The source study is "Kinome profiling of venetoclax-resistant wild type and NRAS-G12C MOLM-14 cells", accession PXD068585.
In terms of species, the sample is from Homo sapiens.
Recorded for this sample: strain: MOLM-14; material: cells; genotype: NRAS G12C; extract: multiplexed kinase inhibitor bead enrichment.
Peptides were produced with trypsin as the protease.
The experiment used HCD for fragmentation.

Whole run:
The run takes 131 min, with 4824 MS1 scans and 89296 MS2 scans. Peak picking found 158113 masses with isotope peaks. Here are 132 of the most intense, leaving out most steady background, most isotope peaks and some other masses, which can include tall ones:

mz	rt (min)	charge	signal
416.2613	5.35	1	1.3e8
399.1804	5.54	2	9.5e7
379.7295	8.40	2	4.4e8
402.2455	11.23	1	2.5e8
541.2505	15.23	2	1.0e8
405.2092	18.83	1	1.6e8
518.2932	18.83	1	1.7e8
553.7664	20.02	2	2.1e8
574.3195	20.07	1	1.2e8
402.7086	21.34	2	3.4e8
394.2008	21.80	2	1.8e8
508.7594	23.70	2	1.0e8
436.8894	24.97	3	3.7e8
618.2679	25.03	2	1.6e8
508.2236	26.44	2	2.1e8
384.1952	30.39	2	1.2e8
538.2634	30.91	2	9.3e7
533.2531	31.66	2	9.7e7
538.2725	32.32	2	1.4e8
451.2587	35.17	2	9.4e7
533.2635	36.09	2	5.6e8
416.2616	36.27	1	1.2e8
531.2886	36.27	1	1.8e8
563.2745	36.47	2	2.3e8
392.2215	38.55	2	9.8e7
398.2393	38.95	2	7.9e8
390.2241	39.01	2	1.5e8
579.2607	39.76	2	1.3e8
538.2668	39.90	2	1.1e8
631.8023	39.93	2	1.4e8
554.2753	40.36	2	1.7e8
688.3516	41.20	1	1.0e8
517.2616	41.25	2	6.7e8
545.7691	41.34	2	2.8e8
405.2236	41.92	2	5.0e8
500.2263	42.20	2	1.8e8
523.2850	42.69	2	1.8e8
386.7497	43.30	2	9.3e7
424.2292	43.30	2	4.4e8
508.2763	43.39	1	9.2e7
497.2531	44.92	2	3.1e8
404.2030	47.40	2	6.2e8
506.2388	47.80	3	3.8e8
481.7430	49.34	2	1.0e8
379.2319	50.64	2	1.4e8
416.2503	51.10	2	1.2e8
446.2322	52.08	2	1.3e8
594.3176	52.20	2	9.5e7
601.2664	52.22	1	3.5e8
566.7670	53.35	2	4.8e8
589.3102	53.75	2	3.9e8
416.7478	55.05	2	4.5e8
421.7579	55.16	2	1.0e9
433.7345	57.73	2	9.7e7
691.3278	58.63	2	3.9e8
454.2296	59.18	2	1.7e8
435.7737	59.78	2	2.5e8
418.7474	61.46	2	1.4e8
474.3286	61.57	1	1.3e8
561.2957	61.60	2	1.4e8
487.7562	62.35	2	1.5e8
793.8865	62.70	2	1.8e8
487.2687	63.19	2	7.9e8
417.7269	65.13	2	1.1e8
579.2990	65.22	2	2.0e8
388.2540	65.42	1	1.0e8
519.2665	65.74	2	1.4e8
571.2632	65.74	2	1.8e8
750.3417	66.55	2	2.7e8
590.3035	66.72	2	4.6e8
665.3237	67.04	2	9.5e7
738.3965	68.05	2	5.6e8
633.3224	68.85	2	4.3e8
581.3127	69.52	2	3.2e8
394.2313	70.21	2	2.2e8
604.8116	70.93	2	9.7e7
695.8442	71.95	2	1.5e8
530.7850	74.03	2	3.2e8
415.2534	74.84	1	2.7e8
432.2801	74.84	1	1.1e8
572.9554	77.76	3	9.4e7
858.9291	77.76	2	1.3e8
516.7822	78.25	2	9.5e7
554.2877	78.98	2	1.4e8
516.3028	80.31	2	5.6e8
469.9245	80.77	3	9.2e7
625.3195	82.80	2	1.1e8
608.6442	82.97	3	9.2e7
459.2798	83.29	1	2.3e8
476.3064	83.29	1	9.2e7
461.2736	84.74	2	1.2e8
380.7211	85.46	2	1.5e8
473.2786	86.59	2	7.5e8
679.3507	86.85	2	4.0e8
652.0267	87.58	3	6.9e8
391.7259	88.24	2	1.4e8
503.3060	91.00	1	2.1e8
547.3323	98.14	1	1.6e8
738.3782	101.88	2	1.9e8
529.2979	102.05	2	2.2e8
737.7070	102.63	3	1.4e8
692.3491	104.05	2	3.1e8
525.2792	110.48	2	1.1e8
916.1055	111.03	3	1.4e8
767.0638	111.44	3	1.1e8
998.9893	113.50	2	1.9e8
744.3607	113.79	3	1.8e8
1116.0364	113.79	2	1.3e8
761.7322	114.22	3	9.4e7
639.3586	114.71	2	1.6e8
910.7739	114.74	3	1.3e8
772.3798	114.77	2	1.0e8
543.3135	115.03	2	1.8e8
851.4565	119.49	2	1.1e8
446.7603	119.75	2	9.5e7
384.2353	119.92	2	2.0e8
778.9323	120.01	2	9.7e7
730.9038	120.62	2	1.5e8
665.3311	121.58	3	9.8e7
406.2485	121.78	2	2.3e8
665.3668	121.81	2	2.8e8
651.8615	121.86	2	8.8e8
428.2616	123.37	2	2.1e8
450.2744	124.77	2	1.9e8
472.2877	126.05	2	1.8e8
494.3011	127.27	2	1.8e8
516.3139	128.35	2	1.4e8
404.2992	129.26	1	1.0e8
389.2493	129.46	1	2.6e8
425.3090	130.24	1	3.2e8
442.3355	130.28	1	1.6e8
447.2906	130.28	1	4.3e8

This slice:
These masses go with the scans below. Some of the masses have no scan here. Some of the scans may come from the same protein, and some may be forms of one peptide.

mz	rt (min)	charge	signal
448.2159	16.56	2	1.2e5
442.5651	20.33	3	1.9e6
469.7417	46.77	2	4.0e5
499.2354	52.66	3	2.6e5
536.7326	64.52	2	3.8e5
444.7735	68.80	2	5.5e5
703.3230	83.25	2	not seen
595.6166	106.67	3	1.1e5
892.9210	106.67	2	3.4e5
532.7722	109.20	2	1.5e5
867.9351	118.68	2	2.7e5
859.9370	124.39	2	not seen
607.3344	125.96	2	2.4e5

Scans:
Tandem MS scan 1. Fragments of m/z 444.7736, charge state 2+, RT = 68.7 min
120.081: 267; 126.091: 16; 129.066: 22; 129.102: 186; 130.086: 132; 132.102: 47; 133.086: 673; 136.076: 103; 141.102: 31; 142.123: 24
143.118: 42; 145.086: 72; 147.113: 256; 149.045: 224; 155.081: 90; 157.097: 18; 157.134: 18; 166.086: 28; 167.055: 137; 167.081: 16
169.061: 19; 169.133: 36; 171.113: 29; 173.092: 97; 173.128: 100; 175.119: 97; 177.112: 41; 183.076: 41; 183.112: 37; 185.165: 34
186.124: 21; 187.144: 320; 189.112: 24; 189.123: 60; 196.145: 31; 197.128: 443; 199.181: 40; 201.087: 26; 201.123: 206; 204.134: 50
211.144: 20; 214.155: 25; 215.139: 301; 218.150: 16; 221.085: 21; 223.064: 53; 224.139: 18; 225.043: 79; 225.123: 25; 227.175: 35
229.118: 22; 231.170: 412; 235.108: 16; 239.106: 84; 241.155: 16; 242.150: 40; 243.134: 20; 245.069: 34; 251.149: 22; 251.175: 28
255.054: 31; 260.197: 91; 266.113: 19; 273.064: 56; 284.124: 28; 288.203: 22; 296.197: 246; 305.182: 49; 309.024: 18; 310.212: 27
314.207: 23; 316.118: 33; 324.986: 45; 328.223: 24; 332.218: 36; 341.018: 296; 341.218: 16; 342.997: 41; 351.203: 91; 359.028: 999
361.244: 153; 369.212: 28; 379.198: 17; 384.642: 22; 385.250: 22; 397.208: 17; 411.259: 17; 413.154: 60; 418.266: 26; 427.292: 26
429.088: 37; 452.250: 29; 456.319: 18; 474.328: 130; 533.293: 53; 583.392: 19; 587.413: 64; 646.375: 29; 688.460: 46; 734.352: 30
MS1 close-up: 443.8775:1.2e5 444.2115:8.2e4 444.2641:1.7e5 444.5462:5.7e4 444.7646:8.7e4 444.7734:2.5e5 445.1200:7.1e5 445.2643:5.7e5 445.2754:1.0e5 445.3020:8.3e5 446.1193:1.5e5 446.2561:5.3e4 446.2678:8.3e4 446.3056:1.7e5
Labelled peaks: 147.11 y1 +K, 260.20 y2 +I, 361.24 y3 +T, 474.33 y4 +I, 587.41 y5 +L, 688.46 y6 +T, 201.09 b2 +EA, 129.10 y1-H2O, 130.09 y1-NH3, 456.32 y4-H2O, 183.08 b2-H2O, 284.12 b3-H2O, 397.21 b4-H2O, 173.09 a2
Candidates:
1. EATLITIK - fairly confident, 90%
Another precursor seems to contribute: QLIDITGK (2+, m/z 444.26): 204.13 y2, 242.15 b2, 305.18 y3, 418.27 y4, 533.29 y5, 646.38 y6

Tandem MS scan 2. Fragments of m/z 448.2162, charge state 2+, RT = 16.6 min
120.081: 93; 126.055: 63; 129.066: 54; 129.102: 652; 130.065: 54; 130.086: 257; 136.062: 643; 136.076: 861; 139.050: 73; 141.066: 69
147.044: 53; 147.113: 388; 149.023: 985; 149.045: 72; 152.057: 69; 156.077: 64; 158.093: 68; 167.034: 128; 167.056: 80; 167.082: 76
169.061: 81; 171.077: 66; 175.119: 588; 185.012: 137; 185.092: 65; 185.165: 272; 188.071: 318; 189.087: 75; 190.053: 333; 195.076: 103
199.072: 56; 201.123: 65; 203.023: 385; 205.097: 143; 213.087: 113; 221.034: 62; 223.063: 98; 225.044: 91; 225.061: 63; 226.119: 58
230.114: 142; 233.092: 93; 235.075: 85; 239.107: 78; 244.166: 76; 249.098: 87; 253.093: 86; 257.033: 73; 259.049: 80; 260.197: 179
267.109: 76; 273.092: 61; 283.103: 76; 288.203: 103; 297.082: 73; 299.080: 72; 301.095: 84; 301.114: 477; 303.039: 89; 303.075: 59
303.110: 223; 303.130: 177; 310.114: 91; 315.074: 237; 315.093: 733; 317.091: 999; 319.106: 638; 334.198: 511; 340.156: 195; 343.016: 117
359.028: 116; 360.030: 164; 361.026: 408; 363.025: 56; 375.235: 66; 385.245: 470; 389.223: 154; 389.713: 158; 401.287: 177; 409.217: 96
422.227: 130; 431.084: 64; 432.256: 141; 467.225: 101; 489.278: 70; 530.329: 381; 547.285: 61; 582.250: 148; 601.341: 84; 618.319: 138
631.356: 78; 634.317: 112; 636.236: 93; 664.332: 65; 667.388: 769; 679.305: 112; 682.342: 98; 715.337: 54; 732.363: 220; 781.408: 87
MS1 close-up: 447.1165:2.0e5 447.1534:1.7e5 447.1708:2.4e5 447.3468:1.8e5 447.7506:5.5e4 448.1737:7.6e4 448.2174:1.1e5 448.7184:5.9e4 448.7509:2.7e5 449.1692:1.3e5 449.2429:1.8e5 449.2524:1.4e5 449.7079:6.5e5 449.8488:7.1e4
Labelled peaks: 175.12 y1 +R, 375.24 y3 +TV, 489.28 y4 +N, 618.32 y5 +E, 732.36 y6 +N, 158.09 y1-NH3, 715.34 y6-NH3, 136.08 imm Y
Candidates:
1. YNENTVR - fairly confident, 90%

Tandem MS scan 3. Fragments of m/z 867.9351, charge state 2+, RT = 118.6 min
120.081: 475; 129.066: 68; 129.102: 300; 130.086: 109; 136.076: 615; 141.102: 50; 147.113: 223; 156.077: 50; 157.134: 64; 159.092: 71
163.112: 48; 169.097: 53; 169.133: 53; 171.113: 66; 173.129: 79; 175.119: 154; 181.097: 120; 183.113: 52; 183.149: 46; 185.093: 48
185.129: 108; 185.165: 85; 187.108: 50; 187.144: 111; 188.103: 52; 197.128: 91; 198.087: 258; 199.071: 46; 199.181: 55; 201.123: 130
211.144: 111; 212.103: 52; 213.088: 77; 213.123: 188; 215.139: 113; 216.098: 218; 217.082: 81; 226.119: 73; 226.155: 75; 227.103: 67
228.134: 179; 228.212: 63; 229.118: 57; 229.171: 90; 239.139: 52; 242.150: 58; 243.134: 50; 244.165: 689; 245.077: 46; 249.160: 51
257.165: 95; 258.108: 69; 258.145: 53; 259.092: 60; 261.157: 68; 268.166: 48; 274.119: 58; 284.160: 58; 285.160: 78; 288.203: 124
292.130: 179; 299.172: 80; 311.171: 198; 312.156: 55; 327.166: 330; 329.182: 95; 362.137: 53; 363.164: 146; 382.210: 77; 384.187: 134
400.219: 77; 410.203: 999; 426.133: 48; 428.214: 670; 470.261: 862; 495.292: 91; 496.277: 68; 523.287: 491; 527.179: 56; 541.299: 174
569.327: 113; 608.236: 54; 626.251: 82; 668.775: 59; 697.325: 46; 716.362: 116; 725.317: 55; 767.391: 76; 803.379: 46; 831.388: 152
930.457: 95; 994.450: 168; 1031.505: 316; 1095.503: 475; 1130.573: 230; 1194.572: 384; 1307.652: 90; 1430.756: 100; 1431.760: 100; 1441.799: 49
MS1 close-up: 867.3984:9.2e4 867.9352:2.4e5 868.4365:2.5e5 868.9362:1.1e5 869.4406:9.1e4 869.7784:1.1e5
Labelled peaks: 147.11 y1 +K, 244.17 y2 +P, 470.26 y4 +PE, 569.33 y5 +V, 716.36 y6 +M[Oxidation], 831.39 y7 +D, 994.45 y8 +Y, 1095.50 y9 +T, 1194.57 y10 +V, 1307.65 y11 +L, 213.12 b2 +[Acetyl]-GI, 327.17 b3 +N, 428.21 b4 +T, 541.30 b5 +L, 129.10 y1-H2O, 130.09 y1-NH3, 226.16 y2-H2O, 767.39 y7-CH4SO, 930.46 y8-CH4SO, 1031.51 y9-CH4SO, 1130.57 y10-CH4SO, 410.20 b4-H2O, 523.29 b5-H2O, 185.13 a2, 299.17 a3, 400.22 a4, 169.13 int. VP-CO, 173.13 int. VT-CO, 183.11 int. VT-H2O, 187.14 int. TL-CO, 188.10 int. NT-CO, 197.13 int. VP, 198.09 int. NT-H2O, 201.12 int. VT, 215.14 int. TL, 216.10 int. NT, 227.10 int. PE, 228.13 int. IN, 311.17 int. INT-H2O, 329.18 int. INT, 362.14 int. DM[Oxidation]V, 426.13 int. YDM[Oxidation], 527.18 int. TYDM[Oxidation], 136.08 imm Y
Candidates:
1. [Acetyl]-GINTLVTYDM[Oxidation]VPEPK - fairly confident, 90%

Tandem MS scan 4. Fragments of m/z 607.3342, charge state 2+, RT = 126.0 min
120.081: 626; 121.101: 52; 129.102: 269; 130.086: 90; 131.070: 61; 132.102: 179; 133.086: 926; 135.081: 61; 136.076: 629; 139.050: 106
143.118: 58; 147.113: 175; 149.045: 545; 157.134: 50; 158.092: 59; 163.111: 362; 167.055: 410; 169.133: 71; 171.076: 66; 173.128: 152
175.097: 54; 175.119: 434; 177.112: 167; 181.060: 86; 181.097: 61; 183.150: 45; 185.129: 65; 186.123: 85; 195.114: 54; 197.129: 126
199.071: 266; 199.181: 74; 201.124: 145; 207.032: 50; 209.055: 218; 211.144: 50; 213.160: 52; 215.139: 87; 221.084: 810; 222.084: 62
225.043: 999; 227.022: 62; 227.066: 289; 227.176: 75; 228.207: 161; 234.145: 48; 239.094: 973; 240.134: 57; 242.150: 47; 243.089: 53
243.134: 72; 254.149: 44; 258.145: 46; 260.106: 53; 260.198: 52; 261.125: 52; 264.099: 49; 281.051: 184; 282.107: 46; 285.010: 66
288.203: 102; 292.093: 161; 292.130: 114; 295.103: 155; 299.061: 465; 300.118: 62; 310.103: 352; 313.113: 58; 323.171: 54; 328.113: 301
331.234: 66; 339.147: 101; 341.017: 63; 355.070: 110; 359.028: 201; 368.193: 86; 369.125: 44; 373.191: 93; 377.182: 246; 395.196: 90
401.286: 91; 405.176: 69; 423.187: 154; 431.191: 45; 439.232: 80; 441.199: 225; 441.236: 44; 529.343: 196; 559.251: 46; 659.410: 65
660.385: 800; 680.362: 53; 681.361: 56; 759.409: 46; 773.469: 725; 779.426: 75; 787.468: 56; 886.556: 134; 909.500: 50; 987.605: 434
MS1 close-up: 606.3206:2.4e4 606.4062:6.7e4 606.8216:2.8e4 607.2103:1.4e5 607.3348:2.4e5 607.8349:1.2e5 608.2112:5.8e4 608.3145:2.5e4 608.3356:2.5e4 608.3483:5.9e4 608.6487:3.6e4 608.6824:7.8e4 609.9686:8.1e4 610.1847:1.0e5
Labelled peaks: 175.12 y1 +R, 288.20 y2 +I, 401.29 y3 +I, 529.34 y4 +Q, 987.61 y8, 227.07 b2 +[Gln->pyro-Glu]-QD, 158.09 y1-NH3, 209.06 b2-H2O, 199.07 a2
Candidates:
1. [Gln->pyro-Glu]-QDMLTLQIIR - fairly confident, 90%

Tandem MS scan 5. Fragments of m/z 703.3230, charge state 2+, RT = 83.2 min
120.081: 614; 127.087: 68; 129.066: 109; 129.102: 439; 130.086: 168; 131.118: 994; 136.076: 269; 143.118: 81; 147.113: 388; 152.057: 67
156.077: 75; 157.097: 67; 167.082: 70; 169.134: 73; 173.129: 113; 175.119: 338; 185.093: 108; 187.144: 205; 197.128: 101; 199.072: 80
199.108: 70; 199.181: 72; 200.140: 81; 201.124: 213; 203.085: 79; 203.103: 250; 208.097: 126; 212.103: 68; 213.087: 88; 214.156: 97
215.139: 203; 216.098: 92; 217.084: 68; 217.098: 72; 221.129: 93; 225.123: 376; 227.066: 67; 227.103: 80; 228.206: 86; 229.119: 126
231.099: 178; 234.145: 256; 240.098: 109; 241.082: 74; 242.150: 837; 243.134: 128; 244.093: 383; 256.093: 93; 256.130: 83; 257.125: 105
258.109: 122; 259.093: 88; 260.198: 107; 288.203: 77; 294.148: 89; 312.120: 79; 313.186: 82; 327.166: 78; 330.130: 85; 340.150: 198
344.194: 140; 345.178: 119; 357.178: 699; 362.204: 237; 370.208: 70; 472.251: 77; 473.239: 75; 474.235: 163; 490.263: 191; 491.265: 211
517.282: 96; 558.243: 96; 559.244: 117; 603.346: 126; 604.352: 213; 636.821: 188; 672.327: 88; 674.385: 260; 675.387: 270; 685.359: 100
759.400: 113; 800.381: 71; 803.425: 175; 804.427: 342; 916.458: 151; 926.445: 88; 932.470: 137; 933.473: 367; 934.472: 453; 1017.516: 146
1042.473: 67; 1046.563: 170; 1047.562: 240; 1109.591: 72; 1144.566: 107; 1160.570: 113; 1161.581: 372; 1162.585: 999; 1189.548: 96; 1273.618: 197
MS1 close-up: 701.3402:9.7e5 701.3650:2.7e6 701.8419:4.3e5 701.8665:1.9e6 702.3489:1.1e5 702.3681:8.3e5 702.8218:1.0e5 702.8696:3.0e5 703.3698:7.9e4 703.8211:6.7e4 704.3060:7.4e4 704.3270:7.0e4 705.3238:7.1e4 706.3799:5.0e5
Labelled peaks: 147.11 y1 +K, 294.15 y2 +M[Oxidation], 231.10 b2 +TE, 559.24 b5 +QEA, 672.33 b6 +L, 129.10 y1-H2O, 130.09 y1-NH3, 213.09 b2-H2O, 203.10 a2, 120.08 imm F, 136.08 imm Y
Candidates:
1. TEQEALEYFM[Oxidation]K picked at isotope +1 - tentative, 45%

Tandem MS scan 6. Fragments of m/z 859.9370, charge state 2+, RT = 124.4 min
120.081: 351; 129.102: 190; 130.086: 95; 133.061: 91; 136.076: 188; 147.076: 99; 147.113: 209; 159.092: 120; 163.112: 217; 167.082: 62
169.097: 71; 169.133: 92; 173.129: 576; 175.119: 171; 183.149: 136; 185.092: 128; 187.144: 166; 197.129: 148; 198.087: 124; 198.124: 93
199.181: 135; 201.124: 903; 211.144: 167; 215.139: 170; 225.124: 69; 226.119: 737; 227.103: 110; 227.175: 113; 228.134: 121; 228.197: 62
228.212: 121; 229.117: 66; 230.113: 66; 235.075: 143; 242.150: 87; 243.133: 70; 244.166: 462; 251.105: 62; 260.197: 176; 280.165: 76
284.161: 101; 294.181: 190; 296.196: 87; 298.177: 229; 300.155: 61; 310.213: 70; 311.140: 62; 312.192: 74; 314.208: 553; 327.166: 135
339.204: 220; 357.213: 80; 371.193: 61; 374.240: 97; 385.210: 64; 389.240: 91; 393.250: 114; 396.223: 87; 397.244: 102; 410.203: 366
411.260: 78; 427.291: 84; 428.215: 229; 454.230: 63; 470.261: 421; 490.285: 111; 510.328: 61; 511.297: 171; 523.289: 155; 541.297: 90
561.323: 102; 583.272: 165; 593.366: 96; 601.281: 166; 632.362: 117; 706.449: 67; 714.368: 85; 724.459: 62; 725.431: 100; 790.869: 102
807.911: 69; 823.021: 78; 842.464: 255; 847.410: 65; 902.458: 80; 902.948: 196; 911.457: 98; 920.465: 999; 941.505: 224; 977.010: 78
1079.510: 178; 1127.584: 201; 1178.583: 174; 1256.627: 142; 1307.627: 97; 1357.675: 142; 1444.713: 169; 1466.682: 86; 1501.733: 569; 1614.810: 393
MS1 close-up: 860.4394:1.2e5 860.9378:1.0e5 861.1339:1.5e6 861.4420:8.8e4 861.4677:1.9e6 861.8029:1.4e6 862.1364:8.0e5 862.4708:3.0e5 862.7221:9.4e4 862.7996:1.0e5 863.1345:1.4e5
Relative to scan 3, this peptide measures about 16.00 Da lighter. Shared peaks include that scan's b3, b4, b5, y1, y2 and y4. Shifted by that mass: scan 3's y9 to 1079.51, y10 to 1178.58.
Labelled peaks: 147.11 y1 +K, 244.17 y2 +P, 470.26 y4 +PE, 1079.51 y9, 1178.58 y10 +V, 327.17 b3 +[Acetyl]-GIN, 428.22 b4 +T, 541.30 b5 +L, 129.10 y1-H2O, 130.09 y1-NH3, 410.20 b4-H2O, 523.29 b5-H2O, 136.08 imm Y
Candidates:
1. [Acetyl]-GINTLVTYDMVPEPK - fairly confident, 85%

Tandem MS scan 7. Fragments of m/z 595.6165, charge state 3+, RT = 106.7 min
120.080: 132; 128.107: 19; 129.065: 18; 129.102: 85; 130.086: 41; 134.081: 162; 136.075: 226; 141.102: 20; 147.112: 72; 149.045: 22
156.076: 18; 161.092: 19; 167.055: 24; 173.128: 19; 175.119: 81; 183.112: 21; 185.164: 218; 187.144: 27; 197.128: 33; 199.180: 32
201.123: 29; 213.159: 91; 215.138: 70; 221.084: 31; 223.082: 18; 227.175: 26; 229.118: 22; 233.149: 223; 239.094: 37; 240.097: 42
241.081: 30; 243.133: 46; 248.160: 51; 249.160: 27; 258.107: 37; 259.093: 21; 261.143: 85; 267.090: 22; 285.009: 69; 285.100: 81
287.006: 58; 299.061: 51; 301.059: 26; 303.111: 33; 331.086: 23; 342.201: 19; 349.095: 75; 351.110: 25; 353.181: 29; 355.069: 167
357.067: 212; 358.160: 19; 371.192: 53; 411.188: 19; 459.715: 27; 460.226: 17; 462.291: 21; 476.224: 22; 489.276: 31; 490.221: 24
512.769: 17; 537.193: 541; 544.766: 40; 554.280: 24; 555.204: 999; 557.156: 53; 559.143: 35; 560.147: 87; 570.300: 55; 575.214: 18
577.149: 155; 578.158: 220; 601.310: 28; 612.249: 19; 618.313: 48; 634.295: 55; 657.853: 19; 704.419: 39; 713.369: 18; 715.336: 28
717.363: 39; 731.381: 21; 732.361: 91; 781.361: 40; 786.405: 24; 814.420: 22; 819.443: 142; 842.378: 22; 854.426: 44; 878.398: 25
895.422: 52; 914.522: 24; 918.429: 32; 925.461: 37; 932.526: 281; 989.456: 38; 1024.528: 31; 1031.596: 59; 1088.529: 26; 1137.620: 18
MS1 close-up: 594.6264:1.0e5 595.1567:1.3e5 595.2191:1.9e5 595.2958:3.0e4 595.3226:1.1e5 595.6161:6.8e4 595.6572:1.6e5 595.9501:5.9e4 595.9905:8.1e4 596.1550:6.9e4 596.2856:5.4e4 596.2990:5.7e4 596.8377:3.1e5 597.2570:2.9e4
Compared with scan 2, this peptide measures about 889.41 Da heavier. The peaks in common include that scan's y1, y4, y5 and y6.
Labelled peaks: 175.12 y1 +R, 489.28 y4 +NTV, 618.31 y5 +E, 732.36 y6 +N, 895.42 y7 +Y, 259.09 b2 +EE, 715.34 y6-NH3, 878.40 y7-NH3, 634.30 y10-NH3²⁺, 241.08 b2-H2O, 612.25 b5-H2O, 120.08 imm F, 136.08 imm Y
Candidates:
1. EEEIEFLYNENTVR - fairly confident, 90%
Another precursor seems to contribute: VLEQLIVAHFPM[Oxidation]QSR (3+, m/z 595.32): 213.16 b2, 342.20 b3, 781.36 y6, 918.43 y7, 989.46 y8, 1088.53 y9

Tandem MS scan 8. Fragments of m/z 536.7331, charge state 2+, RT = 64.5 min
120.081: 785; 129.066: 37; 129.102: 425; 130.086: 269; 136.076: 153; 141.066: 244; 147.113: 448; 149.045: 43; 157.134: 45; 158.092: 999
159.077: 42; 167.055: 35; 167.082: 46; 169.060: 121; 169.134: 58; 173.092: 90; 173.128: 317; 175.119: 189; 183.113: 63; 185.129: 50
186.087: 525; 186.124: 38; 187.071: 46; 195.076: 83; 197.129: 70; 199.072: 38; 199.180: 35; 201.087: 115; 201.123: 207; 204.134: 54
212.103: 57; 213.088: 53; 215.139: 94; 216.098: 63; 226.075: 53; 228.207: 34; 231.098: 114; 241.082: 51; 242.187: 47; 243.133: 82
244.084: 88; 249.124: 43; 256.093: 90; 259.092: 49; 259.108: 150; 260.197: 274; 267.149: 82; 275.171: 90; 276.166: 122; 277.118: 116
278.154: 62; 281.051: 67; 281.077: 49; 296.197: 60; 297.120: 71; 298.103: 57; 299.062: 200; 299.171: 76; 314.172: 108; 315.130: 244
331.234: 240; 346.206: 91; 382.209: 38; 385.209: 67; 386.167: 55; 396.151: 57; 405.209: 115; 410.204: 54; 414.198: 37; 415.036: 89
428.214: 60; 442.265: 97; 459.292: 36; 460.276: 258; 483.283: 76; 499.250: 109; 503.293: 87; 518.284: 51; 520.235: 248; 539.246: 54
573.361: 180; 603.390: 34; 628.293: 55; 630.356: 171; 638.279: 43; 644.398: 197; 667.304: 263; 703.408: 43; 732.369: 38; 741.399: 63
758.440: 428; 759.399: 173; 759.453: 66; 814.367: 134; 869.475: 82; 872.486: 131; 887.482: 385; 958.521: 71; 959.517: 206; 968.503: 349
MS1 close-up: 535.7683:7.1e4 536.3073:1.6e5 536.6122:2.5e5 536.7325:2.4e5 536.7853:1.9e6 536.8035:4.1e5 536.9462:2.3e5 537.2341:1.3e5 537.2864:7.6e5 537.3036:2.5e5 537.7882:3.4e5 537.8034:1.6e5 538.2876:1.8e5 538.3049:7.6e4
Labelled peaks: 175.12 y1 +R, 276.17 y2 +T, 405.21 y3 +E, 520.24 y4 +D, 667.30 y5 +F, 814.37 y6 +F, 259.09 b2 +EE, 158.09 y1-NH3, 241.08 b2-H2O, 231.10 a2, 120.08 imm F
Candidates:
1. EEFFDETR - confident, 99%
Another precursor seems to contribute: NAENAIEALK (2+, m/z 536.79): 147.11 y1, 186.09 b2, 260.20 y2, 315.13 b3, 331.23 y3, 460.28 y4, 573.36 y5, 644.40 y6, 758.44 y7, 887.48 y8, 958.52 y9

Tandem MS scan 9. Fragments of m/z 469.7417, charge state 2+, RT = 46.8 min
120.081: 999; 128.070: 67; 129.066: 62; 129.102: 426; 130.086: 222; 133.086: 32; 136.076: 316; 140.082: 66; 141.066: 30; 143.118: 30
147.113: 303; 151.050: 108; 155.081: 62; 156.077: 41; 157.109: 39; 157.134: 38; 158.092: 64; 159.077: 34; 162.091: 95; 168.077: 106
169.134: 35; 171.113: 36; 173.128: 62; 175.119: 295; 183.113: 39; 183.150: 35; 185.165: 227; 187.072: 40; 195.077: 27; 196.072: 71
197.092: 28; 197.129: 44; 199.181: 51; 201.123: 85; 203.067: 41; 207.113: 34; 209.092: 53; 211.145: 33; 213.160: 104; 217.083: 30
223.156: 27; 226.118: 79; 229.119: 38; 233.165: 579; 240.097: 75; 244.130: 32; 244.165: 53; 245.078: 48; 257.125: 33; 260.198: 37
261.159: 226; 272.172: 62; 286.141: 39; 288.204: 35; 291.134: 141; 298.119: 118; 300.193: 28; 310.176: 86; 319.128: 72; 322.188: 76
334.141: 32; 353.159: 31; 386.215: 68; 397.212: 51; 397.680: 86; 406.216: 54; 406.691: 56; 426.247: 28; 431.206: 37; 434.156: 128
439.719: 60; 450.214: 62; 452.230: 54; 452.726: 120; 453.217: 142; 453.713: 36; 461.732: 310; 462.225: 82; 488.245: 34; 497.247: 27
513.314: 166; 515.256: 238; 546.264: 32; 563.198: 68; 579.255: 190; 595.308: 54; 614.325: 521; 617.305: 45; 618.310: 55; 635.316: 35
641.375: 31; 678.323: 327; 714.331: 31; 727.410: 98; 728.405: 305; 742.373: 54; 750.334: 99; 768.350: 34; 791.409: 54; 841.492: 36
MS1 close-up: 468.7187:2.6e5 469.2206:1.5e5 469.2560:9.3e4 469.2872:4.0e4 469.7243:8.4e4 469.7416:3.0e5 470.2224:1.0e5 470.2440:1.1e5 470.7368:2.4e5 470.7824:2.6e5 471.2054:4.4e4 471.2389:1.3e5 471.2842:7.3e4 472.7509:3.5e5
Labelled peaks: 175.12 y1 +R, 450.21 y3 +QM[Oxidation], 579.26 y4 +E, 678.32 y5 +V, 791.41 y6 +L, 261.16 b2 +FL, 157.11 y1-H2O, 158.09 y1-NH3, 386.22 y3-CH4SO, 515.26 y4-CH4SO, 614.33 y5-CH4SO, 727.41 y6-CH4SO, 233.17 a2, 120.08 imm F
Candidates:
1. FLVEQM[Oxidation]R - confident, 98%

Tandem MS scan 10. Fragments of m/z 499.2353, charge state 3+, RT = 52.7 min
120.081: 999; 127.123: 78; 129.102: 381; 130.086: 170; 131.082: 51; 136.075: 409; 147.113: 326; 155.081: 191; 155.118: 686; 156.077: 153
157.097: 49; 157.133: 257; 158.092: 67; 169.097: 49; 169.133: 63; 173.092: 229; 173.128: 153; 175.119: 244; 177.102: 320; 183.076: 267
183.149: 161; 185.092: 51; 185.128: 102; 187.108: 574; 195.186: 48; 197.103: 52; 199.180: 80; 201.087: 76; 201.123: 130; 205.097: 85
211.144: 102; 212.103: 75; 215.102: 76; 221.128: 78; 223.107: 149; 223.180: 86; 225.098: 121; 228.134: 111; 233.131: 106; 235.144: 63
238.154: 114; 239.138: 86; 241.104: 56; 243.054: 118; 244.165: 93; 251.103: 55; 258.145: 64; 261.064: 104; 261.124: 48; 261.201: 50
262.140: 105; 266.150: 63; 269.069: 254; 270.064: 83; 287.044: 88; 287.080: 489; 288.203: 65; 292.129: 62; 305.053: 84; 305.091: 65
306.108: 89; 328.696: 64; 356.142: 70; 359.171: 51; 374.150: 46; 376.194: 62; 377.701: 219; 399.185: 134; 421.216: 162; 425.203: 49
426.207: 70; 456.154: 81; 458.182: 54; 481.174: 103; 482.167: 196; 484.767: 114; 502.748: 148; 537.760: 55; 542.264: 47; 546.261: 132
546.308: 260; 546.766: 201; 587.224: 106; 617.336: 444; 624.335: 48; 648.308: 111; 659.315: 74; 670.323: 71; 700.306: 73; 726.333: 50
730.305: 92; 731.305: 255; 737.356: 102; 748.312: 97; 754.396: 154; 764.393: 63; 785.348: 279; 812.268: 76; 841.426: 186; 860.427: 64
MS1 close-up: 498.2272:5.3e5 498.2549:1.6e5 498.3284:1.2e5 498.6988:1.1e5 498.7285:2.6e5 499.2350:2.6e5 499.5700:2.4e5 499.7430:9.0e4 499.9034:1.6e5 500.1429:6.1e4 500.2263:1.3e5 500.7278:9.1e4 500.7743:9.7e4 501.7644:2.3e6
Labelled peaks: 175.12 y1 +R, 376.19 y3 +SN, 617.34 y6 +AGL, 754.40 y7 +H, 377.70 y7²⁺, 841.43 y8 +S, 421.22 y8²⁺, 502.75 y9²⁺ +Y, 546.26 y10²⁺ +S, 648.31 y12²⁺ +GF, 201.09 b2 +EA, 158.09 y1-NH3, 359.17 y3-NH3, 183.08 b2-H2O, 173.09 a2, 258.15 int. GLS, 292.13 int. GFS, 120.08 imm F, 136.08 imm Y
Candidates:
1. EAGFSYSHAGLSNR - confident, 99%

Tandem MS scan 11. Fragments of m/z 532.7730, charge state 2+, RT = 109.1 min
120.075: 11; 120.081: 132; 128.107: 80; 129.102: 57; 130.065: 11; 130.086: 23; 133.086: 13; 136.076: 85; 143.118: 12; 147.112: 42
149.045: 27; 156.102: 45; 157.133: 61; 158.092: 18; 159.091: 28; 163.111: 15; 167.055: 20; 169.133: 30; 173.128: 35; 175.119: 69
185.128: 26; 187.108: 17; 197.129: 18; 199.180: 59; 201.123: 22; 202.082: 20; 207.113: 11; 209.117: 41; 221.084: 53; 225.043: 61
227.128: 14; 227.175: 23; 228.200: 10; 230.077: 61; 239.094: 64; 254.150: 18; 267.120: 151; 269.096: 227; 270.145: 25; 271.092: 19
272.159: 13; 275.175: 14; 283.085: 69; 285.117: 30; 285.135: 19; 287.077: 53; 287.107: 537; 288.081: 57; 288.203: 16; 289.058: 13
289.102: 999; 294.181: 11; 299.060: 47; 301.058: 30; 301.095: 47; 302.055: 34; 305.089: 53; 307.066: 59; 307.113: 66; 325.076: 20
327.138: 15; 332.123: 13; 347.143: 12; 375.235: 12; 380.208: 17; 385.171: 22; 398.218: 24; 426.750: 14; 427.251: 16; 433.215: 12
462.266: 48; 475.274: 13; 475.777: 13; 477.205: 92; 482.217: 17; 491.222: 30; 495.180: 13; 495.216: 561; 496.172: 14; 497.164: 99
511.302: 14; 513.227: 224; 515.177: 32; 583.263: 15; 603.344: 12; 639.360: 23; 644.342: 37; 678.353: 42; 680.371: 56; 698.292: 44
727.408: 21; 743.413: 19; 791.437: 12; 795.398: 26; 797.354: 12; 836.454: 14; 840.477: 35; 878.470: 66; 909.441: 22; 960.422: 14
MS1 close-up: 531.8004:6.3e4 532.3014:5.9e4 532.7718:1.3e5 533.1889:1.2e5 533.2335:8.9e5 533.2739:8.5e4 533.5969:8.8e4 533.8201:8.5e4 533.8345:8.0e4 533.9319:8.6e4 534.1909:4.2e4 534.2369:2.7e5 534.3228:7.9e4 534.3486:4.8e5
Labelled peaks: 175.12 y1 +R, 375.24 y3 +TV, 462.27 y4 +S, 680.37 y6 +FA, 795.40 y7 +D, 909.44 y8 +N, 156.10 b1 +[Acetyl]-L, 270.15 b2 +N, 385.17 b3 +D, 158.09 y1-NH3, 128.11 a1, 120.08 imm F
Candidates:
1. [Acetyl]-LNDFASTVR - tentative, 40%

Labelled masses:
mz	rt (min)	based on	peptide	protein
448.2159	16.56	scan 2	YNENTVR	IARS1
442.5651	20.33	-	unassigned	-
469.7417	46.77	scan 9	FLVEQM[Oxidation]R	PIK3CA
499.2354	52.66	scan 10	EAGFSYSHAGLSNR	PIK3CA
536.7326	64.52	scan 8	EEFFDETR	PIK3CA
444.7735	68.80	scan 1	EATLITIK	PIK3CA
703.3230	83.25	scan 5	TEQEALEYFM[Oxidation]K picked at isotope +1 (only a guess)	PIK3CA, if the peptide is right
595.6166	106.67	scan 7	EEEIEFLYNENTVR	IARS1
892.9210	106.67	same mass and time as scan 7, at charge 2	EEEIEFLYNENTVR	IARS1
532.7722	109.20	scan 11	[Acetyl]-LNDFASTVR (only a guess)	COX5A, if the peptide is right
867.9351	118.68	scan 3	[Acetyl]-GINTLVTYDM[Oxidation]VPEPK	COX5A
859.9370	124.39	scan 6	[Acetyl]-GINTLVTYDMVPEPK	COX5A
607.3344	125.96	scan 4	[Gln->pyro-Glu]-QDMLTLQIIR	PIK3CA

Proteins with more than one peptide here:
- Scans 1, 4, 8, 9 and 10: 5 peptides of Phosphatidylinositol 4,5-bisphosphate 3-kinase catalytic subunit alpha isoform (PIK3CA, P42336). These scans cover residues 39-46, 80-87, 503-516, 734-740 and 809-818 of its 1068 residues. Scan 5 may belong here too.
- Scans 2 and 7: 2 peptides of Isoleucine--tRNA ligase, cytoplasmic (IARS1, P41252). These scans cover residues 673-686 of its 1262 residues.